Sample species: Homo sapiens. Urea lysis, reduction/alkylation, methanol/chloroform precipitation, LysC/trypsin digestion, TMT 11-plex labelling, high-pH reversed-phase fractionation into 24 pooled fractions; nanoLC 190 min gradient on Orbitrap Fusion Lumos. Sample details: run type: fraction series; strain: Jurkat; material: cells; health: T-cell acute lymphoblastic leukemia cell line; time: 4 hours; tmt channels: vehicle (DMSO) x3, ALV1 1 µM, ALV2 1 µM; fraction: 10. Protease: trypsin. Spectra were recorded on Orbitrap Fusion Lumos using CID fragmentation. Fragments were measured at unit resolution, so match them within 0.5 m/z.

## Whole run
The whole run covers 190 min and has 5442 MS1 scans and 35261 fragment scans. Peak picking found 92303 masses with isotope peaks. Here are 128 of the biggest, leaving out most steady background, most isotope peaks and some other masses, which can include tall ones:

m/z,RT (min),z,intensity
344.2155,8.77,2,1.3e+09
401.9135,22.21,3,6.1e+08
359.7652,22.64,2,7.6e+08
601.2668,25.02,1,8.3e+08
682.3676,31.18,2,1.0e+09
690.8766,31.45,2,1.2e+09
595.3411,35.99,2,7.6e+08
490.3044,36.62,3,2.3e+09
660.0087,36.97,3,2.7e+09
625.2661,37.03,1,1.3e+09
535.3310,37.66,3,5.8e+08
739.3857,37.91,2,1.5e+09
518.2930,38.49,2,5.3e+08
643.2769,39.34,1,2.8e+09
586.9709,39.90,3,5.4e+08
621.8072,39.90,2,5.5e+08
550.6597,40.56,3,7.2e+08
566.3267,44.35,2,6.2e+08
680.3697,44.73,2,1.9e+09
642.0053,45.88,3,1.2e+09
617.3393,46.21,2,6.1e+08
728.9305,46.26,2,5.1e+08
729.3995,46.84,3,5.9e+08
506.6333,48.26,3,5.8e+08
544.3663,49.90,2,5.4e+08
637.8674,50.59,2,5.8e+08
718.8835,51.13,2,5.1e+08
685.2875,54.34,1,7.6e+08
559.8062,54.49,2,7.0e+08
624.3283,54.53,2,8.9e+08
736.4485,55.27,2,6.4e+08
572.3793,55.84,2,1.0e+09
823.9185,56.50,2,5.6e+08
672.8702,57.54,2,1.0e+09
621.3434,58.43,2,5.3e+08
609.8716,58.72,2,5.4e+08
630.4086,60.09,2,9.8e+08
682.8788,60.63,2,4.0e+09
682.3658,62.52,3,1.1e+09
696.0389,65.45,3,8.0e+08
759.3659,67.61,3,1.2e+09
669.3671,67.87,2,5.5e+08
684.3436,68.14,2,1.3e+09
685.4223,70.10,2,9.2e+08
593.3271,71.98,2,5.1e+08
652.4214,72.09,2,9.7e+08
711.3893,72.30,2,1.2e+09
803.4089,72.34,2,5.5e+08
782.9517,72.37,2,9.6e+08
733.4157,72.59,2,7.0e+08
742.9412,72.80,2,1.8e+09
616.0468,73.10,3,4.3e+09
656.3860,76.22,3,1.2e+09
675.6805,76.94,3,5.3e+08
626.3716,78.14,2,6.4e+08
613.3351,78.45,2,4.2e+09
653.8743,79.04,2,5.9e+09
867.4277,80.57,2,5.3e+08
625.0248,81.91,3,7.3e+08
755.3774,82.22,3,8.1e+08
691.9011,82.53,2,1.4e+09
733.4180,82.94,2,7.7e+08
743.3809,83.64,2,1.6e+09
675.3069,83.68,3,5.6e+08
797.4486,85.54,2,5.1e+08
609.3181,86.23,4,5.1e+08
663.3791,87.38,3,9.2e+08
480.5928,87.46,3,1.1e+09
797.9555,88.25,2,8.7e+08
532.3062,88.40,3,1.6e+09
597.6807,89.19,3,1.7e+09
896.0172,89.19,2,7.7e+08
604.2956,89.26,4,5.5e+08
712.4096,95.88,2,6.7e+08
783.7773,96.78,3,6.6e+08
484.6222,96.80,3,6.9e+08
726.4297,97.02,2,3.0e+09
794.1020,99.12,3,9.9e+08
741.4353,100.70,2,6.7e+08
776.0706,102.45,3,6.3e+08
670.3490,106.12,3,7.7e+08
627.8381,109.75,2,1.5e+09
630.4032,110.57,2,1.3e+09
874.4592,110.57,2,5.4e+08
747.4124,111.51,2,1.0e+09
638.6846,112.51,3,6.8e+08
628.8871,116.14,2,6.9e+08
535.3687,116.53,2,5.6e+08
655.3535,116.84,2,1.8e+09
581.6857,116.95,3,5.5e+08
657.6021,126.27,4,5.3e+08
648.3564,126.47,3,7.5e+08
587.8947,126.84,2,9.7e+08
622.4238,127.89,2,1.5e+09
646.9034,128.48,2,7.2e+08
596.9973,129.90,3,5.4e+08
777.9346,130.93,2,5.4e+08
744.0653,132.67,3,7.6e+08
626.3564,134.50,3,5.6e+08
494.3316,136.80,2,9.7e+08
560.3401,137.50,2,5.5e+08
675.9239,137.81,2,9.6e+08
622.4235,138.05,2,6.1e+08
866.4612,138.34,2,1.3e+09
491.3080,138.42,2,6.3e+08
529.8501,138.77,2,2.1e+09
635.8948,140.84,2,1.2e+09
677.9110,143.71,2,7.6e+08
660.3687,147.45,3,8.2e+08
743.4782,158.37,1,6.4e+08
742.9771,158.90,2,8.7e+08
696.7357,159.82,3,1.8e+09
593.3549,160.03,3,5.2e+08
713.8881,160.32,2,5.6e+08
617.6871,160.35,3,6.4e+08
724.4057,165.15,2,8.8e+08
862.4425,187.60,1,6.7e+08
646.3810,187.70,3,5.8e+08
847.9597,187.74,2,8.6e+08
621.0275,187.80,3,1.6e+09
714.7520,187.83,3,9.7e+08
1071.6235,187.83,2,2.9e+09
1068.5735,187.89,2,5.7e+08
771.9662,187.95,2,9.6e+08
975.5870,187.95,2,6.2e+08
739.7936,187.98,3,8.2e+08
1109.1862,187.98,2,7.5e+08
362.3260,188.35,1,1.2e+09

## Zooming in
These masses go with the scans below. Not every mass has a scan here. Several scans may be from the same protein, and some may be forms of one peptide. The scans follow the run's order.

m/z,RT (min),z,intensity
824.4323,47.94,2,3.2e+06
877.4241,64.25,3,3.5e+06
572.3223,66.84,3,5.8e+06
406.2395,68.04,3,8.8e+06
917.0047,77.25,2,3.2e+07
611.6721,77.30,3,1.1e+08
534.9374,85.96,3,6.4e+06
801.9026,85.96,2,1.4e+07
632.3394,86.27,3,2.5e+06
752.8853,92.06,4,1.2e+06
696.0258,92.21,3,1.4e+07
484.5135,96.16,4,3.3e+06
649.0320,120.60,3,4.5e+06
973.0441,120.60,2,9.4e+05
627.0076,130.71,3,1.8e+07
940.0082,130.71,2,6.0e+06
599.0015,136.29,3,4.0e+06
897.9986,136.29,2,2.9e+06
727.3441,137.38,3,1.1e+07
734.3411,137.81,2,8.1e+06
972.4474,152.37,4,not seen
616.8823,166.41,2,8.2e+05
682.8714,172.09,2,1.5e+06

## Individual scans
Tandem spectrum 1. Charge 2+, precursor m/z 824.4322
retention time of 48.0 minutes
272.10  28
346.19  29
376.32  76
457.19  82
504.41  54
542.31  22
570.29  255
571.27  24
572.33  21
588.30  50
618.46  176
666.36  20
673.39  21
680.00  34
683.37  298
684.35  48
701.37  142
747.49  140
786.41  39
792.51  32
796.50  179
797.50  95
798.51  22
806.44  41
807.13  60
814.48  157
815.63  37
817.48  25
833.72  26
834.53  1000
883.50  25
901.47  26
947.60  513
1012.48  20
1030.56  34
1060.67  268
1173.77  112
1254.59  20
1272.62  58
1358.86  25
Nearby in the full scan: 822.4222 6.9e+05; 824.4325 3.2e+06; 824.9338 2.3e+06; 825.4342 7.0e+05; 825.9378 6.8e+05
Annotation:
| m/z | ion |
|---|---|
| 834.53 | y5 |
| 947.60 | y6 |
| 683.37 | b6-H2O |
| 1060.67 | y7 |
| 570.29 | b5-H2O |
| 796.50 | b7-H2O |
| 618.46 | y3 |
| 814.48 | b7 |
| 701.37 | b6 |
| 747.49 | y4 |
| 1173.77 | y8 |
| 457.19 | b4-H2O |
| 376.32 | y1 |
| 1272.62 | b11 |
| 504.41 | y2 |
| 588.30 | b5 |
| 786.41 | a7 |
| 1030.56 | b9 |
| 680.00 | y10 2+ |
| 272.10 | b2-H2O |
| 901.47 | b8 |
| 883.50 | b8-H2O |
| 1358.86 | y10 |
| 817.48 | y5-NH3 |
| 673.39 | a6 |
| 1254.59 | b11-H2O |
| 1012.48 | b9-H2O |
Candidate: EC(cam)GQLLISENQK(tmt) (confidence 99%)
From: PHD finger protein 6 (PHF6, Q8IWS0)

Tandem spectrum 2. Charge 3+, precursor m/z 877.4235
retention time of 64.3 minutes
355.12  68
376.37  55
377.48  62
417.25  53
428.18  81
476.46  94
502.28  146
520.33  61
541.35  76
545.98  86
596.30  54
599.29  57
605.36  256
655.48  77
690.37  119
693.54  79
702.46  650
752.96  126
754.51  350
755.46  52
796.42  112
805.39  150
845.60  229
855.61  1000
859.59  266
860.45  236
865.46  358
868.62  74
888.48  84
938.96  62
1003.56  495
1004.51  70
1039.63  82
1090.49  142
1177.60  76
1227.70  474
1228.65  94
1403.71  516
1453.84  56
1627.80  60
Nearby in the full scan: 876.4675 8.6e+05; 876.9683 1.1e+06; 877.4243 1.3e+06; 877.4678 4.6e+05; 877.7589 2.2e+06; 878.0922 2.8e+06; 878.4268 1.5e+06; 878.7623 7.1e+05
Annotation:
| m/z | ion |
|---|---|
| 855.61 | b6 |
| 702.46 | y12 2+ |
| 1403.71 | y12 |
| 1003.56 | y8 |
| 1227.70 | b10 |
| 754.51 | b5 |
| 805.39 | y6 |
| 502.28 | y8 2+ |
| 1090.49 | y9 |
| 752.96 | y13 2+ |
| 690.37 | y5 |
| 796.42 | y14 2+ |
| 545.98 | y9 2+ |
| 888.48 | y16 2+ or y7-H2O |
| 1039.63 | b8 |
| 693.54 | y12-H2O 2+ |
| 655.48 | b4 |
| 541.35 | b3 |
| 1177.60 | y10 |
| 1004.51 | y8 isotope |
| 938.96 | y17 2+ |
| 520.33 | b8 2+ |
| 1627.80 | b14 |
| 1453.84 | b12 |
| 417.25 | y3 |
| 755.46 | b5 isotope |
Candidate: (tmt)-DPVNVTPSSTPESSPTDC(cam)LQNR (confidence 99%)
From: Polycomb group protein ASXL1 (ASXL1, Q8IXJ9)

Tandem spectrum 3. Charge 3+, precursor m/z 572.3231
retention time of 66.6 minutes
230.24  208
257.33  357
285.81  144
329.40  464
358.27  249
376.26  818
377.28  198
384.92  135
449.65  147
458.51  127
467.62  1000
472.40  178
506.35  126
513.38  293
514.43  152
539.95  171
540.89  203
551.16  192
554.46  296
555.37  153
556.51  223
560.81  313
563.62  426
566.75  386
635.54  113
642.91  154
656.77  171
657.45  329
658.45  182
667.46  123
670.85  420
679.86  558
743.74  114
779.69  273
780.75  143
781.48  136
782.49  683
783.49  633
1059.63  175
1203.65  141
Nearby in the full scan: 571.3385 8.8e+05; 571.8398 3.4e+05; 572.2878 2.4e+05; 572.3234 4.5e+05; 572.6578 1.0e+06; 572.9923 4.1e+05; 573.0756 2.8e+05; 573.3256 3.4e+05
Annotation:
| m/z | ion |
|---|---|
| 467.62 | y6 2+ |
| 376.26 | y1 |
| 782.49 | b5 |
| 679.86 | y10 2+ |
| 329.40 | y4 2+ |
| 566.75 | precursor-H2O 3+ |
| 257.33 | y2 2+ |
| 657.45 | y4 |
| 554.46 | b3 |
| 513.38 | y2 |
| 358.27 | b1 |
| 377.28 | y1 isotope |
| 658.45 | y4 isotope |
| 285.81 | y3 2+ |
| 384.92 | y5-H2O 2+ |
| 458.51 | y6-H2O 2+ |
| 667.46 | b4 |
Candidate: (tmt)-QPVLDFESGHK(tmt) (confidence 99%)
From: DDB1- and CUL4-associated factor 8 (DCAF8, Q5TAQ9)

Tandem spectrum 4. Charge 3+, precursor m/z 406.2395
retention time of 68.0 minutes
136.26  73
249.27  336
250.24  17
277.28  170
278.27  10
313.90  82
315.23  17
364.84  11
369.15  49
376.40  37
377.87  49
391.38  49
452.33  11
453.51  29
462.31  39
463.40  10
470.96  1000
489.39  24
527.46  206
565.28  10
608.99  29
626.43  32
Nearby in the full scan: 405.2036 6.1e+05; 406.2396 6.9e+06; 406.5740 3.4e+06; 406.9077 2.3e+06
Annotation:
| m/z | ion |
|---|---|
| 470.96 | y5 2+ |
| 249.27 | a2 |
| 527.46 | y6 2+ |
| 277.28 | b2 |
| 313.90 | y3 2+ |
| 377.87 | y4 2+ |
| 376.40 | y1 |
| 626.43 | y3 |
| 489.39 | y2 |
Candidate: YLWQHLK(tmt) (confidence 99%)
From: E3 ubiquitin-protein ligase RNF213 (RNF213, Q63HN8)

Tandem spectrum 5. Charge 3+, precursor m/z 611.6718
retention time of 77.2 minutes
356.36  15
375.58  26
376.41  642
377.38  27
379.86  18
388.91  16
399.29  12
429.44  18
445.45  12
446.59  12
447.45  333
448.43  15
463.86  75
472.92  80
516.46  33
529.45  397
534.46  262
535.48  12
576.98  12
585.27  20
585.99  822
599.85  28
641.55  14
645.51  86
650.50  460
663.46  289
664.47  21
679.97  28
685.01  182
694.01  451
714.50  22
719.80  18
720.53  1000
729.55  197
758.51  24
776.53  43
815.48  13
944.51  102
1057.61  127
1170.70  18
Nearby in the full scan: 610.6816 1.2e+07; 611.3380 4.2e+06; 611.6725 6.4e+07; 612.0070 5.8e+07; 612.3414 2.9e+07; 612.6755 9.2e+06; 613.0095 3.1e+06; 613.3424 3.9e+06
Annotation:
| m/z | ion |
|---|---|
| 720.53 | b12-H2O 2+ |
| 585.99 | b9 2+ |
| 376.41 | y1 |
| 650.50 | b10 2+ |
| 694.01 | b11 2+ |
| 529.45 | b8 2+ |
| 447.45 | y2 |
| 663.46 | y4 |
| 534.46 | y3 |
| 729.55 | b12 2+ |
| 685.01 | b11-H2O 2+ |
| 1057.61 | b8 |
| 944.51 | b7 |
| 645.51 | y4-H2O |
| 472.92 | b7 2+ |
| 463.86 | b7-H2O 2+ |
| 776.53 | y5 |
| 516.46 | y3-H2O |
| 377.38 | y1 isotope |
| 758.51 | y5-H2O |
| 714.50 | b5 |
| 664.47 | y4 isotope |
| 1170.70 | b9 |
| 448.43 | y2 isotope |
| 815.48 | b6 |
| 535.48 | y3 isotope |
Candidate: (tmt)-GSPNETELIESAK(tmt) (confidence 99%)
From: E3 ubiquitin-protein ligase RNF213 (RNF213, Q63HN8)

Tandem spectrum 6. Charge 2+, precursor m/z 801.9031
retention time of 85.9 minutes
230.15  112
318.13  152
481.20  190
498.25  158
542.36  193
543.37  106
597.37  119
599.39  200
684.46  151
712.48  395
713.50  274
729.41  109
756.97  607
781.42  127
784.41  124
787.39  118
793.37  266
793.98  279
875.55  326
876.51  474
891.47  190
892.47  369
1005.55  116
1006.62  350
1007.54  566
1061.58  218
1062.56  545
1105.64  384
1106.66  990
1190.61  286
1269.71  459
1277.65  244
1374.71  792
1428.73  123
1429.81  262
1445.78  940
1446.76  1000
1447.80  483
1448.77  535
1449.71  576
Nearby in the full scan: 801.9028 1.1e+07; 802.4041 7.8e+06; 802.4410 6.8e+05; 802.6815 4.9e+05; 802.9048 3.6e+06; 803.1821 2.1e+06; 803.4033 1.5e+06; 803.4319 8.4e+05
Annotation:
| m/z | ion |
|---|---|
| 712.48 | b5 |
| 1105.64 | b8 |
| 1006.62 | b7 |
| 875.55 | b6 |
| 1061.58 | y8 |
| 599.39 | b4 |
| 542.36 | b3 |
| 891.47 | y6 |
| 481.20 | y3-NH3 |
| 498.25 | y3 |
| 318.13 | y2-NH3 |
| 684.46 | a5 |
| 1428.73 | b10 |
| 597.37 | y4 |
Candidate: (tmt)-PSQGIYMVYC(cam)R (confidence 99%)
From: PHD finger protein 6 (PHF6, Q8IWS0)

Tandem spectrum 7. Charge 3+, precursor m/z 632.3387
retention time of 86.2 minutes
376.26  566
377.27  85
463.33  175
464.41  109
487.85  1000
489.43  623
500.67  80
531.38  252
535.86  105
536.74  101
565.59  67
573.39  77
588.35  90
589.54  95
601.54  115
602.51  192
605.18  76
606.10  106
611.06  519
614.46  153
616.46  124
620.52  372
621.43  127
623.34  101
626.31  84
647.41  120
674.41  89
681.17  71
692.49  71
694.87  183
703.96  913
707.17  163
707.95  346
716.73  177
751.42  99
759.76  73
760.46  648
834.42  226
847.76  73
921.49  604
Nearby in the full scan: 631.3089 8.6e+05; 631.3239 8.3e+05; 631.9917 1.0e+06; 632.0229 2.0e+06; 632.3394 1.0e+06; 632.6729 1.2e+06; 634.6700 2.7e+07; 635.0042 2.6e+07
Annotation:
| m/z | ion |
|---|---|
| 487.85 | y6 2+ |
| 703.96 | b10 2+ |
| 760.46 | b11 2+ |
| 489.43 | y2 |
| 921.49 | b6 |
| 376.26 | y1 |
| 531.38 | y7 2+ |
| 834.42 | b5 |
| 602.51 | y3 |
| 694.87 | b10-H2O 2+ |
| 647.41 | b9 2+ |
| 751.42 | b11-H2O 2+ |
| 588.35 | b3-H2O |
| 377.27 | y1 isotope |
Candidate: (tmt)-C(cam)SEEVSPM(ox)QLIK(tmt) (confidence 99%)
From: E3 ubiquitin-protein ligase RNF213 (RNF213, Q63HN8)

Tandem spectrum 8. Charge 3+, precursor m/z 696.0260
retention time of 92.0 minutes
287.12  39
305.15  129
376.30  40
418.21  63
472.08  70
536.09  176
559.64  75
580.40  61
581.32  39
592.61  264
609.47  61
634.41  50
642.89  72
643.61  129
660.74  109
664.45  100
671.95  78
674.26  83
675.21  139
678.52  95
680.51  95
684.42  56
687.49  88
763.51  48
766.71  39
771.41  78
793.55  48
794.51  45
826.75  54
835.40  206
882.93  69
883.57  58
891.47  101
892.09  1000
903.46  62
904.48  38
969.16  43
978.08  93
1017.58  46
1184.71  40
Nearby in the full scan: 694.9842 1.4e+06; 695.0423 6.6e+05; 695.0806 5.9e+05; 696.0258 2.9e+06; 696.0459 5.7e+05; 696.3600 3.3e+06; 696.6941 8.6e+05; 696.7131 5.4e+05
Annotation:
| m/z | ion |
|---|---|
| 592.61 | b8 2+ |
| 835.40 | b12 2+ |
| 536.09 | b7 2+ |
| 305.15 | y3 |
| 891.47 | b13 2+ |
| 674.26 | y6 |
| 642.89 | b9 2+ |
| 418.21 | y4 |
| 903.46 | y8 |
| 287.12 | y3-H2O |
| 904.48 | y8 isotope |
Candidate: (tmt)-VEIDQQQLTQQQLN(deam)GN (confidence 55%) / (tmt)-VEIDQQQLTQQQLNGN(deam) (confidence 10%)
Too few site-determining ions to place the modification firmly.
From: PHD finger protein 6 (PHF6, Q8IWS0), if the peptide is right

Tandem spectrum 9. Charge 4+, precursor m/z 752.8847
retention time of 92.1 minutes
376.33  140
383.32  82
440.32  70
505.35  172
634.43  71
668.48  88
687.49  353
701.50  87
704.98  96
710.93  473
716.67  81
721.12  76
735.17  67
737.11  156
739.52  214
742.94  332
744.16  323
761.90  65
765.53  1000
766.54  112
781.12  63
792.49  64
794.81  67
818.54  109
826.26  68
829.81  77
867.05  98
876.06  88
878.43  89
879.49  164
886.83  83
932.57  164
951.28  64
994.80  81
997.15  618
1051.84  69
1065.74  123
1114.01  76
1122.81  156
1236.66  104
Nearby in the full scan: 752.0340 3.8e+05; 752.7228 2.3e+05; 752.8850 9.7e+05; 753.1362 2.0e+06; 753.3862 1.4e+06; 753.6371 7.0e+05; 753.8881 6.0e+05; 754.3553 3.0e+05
Annotation:
| m/z | ion |
|---|---|
| 765.53 | y4 |
| 997.15 | b16 2+ |
| 710.93 | b17 3+ |
| 687.49 | b11 2+ |
| 505.35 | y2 |
| 879.49 | y5 |
| 932.57 | b15 2+ |
| 1122.81 | b18 2+ |
| 376.33 | y1 |
| 1065.74 | b17 2+ |
| 766.54 | y4 isotope |
| 818.54 | y11 2+ |
| 1236.66 | b10 |
| 867.05 | b14-H2O 2+ |
| 668.48 | y3 |
| 876.06 | b14 2+ |
| 886.83 | y12 2+ |
| 383.32 | y4 2+ |
| 634.43 | b4 |
| 440.32 | y5 2+ |
| 735.17 | b12-H2O 2+ |
| 761.90 | y10 2+ |
| 792.49 | b6 |
| 781.12 | b19 3+ |
Candidate: (tmt)-TVGFGTNNSEHITYLEHNPYEK(tmt) (confidence 99%)
From: Cell division cycle 5-like protein (CDC5L, Q99459)

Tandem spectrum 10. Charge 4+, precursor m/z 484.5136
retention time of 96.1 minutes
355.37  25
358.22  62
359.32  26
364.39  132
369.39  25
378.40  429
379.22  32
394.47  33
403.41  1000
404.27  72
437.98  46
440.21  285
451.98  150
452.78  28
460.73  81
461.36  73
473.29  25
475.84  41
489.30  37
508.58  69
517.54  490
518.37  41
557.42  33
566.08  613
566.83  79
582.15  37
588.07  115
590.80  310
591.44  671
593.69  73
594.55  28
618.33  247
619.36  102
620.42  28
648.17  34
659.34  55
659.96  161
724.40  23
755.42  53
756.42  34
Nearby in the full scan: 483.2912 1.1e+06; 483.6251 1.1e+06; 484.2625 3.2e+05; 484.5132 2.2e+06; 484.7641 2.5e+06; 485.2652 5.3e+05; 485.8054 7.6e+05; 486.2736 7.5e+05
Annotation:
| m/z | ion |
|---|---|
| 403.41 | y4 2+ |
| 566.08 | b7 2+ |
| 517.54 | y6 2+ |
| 378.40 | b4 2+ |
| 590.80 | y7 2+ |
| 440.21 | y8 3+ |
| 618.33 | b3 |
| 451.98 | b5 2+ or y5-H2O 2+ |
| 588.07 | b10 3+ |
| 619.36 | b3 isotope |
| 460.73 | y5 2+ |
| 358.22 | b1 |
| 659.34 | y8 2+ |
| 755.42 | b4 |
| 489.30 | b2 |
| 756.42 | b4 isotope |
Candidate: (tmt)-QMEHFLDSWK(tmt)R (confidence 99%)
From: E3 ubiquitin-protein ligase RNF213 (RNF213, Q63HN8)

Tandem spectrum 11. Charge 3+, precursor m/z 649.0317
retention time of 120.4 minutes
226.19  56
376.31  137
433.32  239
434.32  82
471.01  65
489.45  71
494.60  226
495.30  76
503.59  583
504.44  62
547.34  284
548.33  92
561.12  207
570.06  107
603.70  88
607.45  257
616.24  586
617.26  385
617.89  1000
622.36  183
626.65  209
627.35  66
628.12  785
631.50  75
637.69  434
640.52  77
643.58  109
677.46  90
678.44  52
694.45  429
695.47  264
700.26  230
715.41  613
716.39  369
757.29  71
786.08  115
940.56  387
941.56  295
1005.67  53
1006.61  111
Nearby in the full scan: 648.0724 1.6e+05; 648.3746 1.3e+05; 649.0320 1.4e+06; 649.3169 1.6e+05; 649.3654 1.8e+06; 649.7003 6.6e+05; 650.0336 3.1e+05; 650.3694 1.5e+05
Annotation:
| m/z | ion |
|---|---|
| 715.41 | b5 |
| 616.24 | y9 2+ |
| 503.59 | y7 2+ |
| 694.45 | y4 |
| 940.56 | b7 |
| 716.39 | b5 isotope |
| 941.56 | b7 isotope |
| 547.34 | y3 |
| 433.32 | y2 |
| 700.26 | b11 2+ |
| 626.65 | b10 2+ |
| 561.12 | b9-H2O 2+ |
| 376.31 | y1 |
| 570.06 | b9 2+ |
| 548.33 | y3 isotope |
| 677.46 | y4-NH3 |
| 434.32 | y2 isotope |
| 471.01 | b7 2+ |
| 1005.67 | y7 |
| 678.44 | y4-NH3 isotope |
Candidate: (tmt)-AGEDIPQPTIFNGK(tmt) (confidence 90%)
From: Chromatin-remodeling ATPase INO80 (INO80, Q9ULG1)

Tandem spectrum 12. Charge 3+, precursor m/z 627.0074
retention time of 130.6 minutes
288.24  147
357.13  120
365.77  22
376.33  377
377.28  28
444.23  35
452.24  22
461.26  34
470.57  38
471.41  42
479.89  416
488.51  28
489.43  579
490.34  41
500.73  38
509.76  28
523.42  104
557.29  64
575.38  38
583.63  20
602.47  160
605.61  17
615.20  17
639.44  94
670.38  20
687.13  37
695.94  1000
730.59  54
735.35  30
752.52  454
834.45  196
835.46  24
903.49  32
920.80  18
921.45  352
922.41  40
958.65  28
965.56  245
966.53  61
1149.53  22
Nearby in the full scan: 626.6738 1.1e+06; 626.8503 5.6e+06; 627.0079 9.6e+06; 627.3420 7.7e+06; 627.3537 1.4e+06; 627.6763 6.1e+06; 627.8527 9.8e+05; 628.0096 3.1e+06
Compared with scan 7, the neutral mass is about 15.99 Da lighter. Shared peaks include that scan's b5, b6, y1, y2 and y3. Shifted by that mass, divided by the ion's charge: that scan's b9 2+ to 639.44, b10 2+ to 695.94, b11 2+ to 752.52, y6 2+ to 479.89, y7 2+ to 523.42.
Annotation:
| m/z | ion |
|---|---|
| 695.94 | b10 2+ |
| 489.43 | y2 |
| 752.52 | b11 2+ |
| 479.89 | y6 2+ |
| 376.33 | y1 |
| 921.45 | b6 |
| 834.45 | b5 |
| 602.47 | y3 |
| 523.42 | y7 2+ |
| 639.44 | b9 2+ |
| 730.59 | y4 |
| 490.34 | y2 isotope |
| 922.41 | b6 isotope |
| 575.38 | b8 2+ |
| 461.26 | b6 2+ |
| 903.49 | b6-H2O |
| 735.35 | b4 |
| 958.65 | y6 |
| 509.76 | b7 2+ |
| 377.28 | y1 isotope |
| 835.46 | b5 isotope |
| 452.24 | b6-H2O 2+ |
| 365.77 | y4 2+ |
| 1149.53 | b8 |
Candidate: (tmt)-C(cam)SEEVSPMQLIK(tmt) (confidence 99%)
From: E3 ubiquitin-protein ligase RNF213 (RNF213, Q63HN8)

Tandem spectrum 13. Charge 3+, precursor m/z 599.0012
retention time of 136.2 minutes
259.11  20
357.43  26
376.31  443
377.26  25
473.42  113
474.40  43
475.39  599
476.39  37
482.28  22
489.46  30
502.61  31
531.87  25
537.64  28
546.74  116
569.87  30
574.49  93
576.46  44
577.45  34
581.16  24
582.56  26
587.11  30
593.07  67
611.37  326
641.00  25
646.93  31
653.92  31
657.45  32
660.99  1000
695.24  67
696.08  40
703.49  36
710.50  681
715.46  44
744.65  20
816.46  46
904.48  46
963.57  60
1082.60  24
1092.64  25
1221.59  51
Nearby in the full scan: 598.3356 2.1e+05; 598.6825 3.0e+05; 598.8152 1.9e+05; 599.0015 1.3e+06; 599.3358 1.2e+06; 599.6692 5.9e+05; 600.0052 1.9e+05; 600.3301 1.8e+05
Annotation:
| m/z | ion |
|---|---|
| 660.99 | b9 2+ |
| 710.50 | b10 2+ |
| 475.39 | y2 |
| 376.31 | y1 |
| 611.37 | b8 2+ |
| 546.74 | b7 2+ |
| 473.42 | b6-H2O 2+ or b2 |
| 574.49 | y3 |
| 963.57 | b6 |
| 1221.59 | b8 |
| 816.46 | b5 |
| 715.46 | b4 |
| 476.39 | y2 isotope |
| 703.49 | y4 |
| 531.87 | y7-H2O 2+ |
| 1092.64 | b7 |
| 377.26 | y1 isotope |
| 482.28 | b6 2+ |
Candidate: (tmt)-ENLETFEEVVK(tmt) (confidence 99%)
From: Hamartin (TSC1, Q92574)

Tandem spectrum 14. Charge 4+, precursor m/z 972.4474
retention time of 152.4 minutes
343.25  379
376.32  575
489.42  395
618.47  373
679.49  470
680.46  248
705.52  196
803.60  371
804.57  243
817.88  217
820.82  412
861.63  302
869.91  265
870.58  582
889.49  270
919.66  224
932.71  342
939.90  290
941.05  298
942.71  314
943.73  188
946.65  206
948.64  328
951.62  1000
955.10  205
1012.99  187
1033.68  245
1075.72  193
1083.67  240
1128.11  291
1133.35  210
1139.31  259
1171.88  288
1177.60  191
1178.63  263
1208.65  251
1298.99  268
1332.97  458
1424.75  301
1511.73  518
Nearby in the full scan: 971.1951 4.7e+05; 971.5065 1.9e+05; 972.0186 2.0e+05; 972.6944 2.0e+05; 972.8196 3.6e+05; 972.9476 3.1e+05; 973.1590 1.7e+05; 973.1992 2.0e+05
Annotation:
| m/z | ion |
|---|---|
| 376.32 | y1 |
| 679.49 | b5 |
| 1332.97 | b24 2+ |
| 489.42 | y2 |
| 343.25 | b1 |
| 618.47 | y3 |
| 803.60 | y5 |
| 932.71 | y14 2+ or a8 |
| 942.71 | b8-H2O |
| 1298.99 | y21 2+ |
| 680.46 | b5 isotope |
| 1033.68 | y16 2+ |
| 804.57 | y5 isotope |
| 705.52 | y10 2+ |
| 1075.72 | b9 |
| 943.73 | b8-H2O isotope |
| 1012.99 | b18 2+ |
Candidate: (tmt)-LPPAAPIADSENNNSTMASAS(ph)EGEMEC(cam)GQELK(tmt) (confidence 30%) / (tmt)-LPPAAPIADSENNNSTMAS(ph)ASEGEMEC(cam)GQELK(tmt) (confidence 20%) / (tmt)-LPPAAPIADSENNNS(ph)TMASASEGEMEC(cam)GQELK(tmt) (confidence 15%) / (tmt)-LPPAAPIADS(ph)ENNNSTMASASEGEMEC(cam)GQELK(tmt) (confidence 15%)
Too few site-determining ions to place the modification firmly.
From: E3 ubiquitin-protein ligase RNF213 (RNF213, Q63HN8), if the peptide is right

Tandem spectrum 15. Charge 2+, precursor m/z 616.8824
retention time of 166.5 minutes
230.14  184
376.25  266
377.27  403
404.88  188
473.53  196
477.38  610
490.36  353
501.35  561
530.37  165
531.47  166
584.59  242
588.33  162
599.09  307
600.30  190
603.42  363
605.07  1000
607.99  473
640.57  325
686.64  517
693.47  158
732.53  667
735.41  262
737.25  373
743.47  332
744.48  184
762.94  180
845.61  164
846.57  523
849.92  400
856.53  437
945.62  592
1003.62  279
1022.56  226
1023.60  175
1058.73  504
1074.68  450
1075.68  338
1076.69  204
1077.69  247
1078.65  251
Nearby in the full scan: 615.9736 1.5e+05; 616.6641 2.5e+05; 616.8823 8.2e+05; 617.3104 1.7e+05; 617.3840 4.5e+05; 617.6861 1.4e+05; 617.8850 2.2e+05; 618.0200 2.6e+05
Annotation:
| m/z | ion |
|---|---|
| 732.53 | b4 |
| 945.62 | b6 |
| 501.35 | y4 |
| 846.57 | b5 |
| 1058.73 | b7 |
| 607.99 | precursor-H2O 2+ |
| 856.53 | y7 |
| 377.27 | b1 |
| 603.42 | b3 |
| 490.36 | b2 |
| 743.47 | y6 |
| 744.48 | y6 isotope |
Candidate: (tmt)-FLIQ(deam)NVLR (confidence 98%)
From: Isoleucine--tRNA ligase, cytoplasmic (IARS1, P41252)

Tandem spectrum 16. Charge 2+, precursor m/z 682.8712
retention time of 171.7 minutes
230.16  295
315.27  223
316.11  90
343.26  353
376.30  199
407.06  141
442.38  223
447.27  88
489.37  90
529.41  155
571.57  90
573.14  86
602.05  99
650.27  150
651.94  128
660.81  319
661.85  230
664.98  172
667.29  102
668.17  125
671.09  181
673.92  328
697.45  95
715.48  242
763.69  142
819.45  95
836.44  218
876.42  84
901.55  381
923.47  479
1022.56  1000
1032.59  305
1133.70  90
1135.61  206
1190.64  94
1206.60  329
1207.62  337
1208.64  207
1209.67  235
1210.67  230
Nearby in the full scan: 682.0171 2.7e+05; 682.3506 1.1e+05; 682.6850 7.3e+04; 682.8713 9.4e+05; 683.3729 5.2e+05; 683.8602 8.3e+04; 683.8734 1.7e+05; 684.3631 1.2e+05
Annotation:
| m/z | ion |
|---|---|
| 1022.56 | y8 |
| 923.47 | y7 |
| 901.55 | b5 |
| 343.26 | b1 |
| 673.92 | precursor-H2O 2+ |
| 1032.59 | b6 |
| 715.48 | b4 |
| 315.27 | a1 or y3-H2O |
| 442.38 | b2 |
| 836.44 | y6 |
| 529.41 | b3 |
| 650.27 | y5 |
| 697.45 | b4-H2O |
| 819.45 | y6-NH3 |
| 1190.64 | b8 |
| 1133.70 | b7 |
| 447.27 | y4-NH3 |
Candidate: (tmt)-IVSWWMTGR (confidence 99%)
From: DNA (cytosine-5)-methyltransferase 3A (DNMT3A, Q9Y6K1)

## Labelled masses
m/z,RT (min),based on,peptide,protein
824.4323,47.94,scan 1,EC(cam)GQLLISENQK(tmt),PHF6
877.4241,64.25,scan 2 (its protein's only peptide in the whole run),(tmt)-DPVNVTPSSTPESSPTDC(cam)LQNR,ASXL1 (rests on one peptide)
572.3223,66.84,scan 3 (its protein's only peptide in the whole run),(tmt)-QPVLDFESGHK(tmt),DCAF8 (rests on one peptide)
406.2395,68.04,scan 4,YLWQHLK(tmt),RNF213
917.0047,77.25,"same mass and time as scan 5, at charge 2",(tmt)-GSPNETELIESAK(tmt),RNF213
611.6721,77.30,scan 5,(tmt)-GSPNETELIESAK(tmt),RNF213
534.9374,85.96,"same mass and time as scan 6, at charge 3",(tmt)-PSQGIYMVYC(cam)R,PHF6
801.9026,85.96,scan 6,(tmt)-PSQGIYMVYC(cam)R,PHF6
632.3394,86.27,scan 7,(tmt)-C(cam)SEEVSPM(ox)QLIK(tmt),RNF213
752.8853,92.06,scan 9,(tmt)-TVGFGTNNSEHITYLEHNPYEK(tmt),CDC5L
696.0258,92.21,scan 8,(tmt)-VEIDQQQLTQQQLN(deam)GN (uncertain),"PHF6, if the peptide is right"
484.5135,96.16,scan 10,(tmt)-QMEHFLDSWK(tmt)R,RNF213
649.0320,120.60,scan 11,(tmt)-AGEDIPQPTIFNGK(tmt),INO80
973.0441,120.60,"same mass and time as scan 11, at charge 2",(tmt)-AGEDIPQPTIFNGK(tmt),INO80
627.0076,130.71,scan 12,(tmt)-C(cam)SEEVSPMQLIK(tmt),RNF213
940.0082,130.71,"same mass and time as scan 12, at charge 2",(tmt)-C(cam)SEEVSPMQLIK(tmt),RNF213
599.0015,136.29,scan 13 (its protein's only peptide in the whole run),(tmt)-ENLETFEEVVK(tmt),TSC1 (rests on one peptide)
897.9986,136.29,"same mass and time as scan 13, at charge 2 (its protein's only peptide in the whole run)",(tmt)-ENLETFEEVVK(tmt),TSC1 (rests on one peptide)
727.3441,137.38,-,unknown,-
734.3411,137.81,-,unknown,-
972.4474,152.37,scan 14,(tmt)-LPPAAPIADSENNNSTMASAS(ph)EGEMEC(cam)GQELK(tmt) (only a guess),"RNF213, if the peptide is right"
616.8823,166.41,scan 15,(tmt)-FLIQ(deam)NVLR,IARS1
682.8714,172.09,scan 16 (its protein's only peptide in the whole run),(tmt)-IVSWWMTGR,DNMT3A (rests on one peptide)

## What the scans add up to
- Scans 1 and 6: 2 peptides of PHD finger protein 6 (PHF6, Q8IWS0). These scans cover residues 27-38 and 119-129 of its 365 residues. Scan 8 may belong here too.
- Scans 4, 5, 7, 10 and 12: 4 peptides of E3 ubiquitin-protein ligase RNF213 (RNF213, Q63HN8). These scans cover residues 589-595, 1679-1689, 2903-2915 and 3008-3019 of its 5207 residues. Scan 14 may belong here too.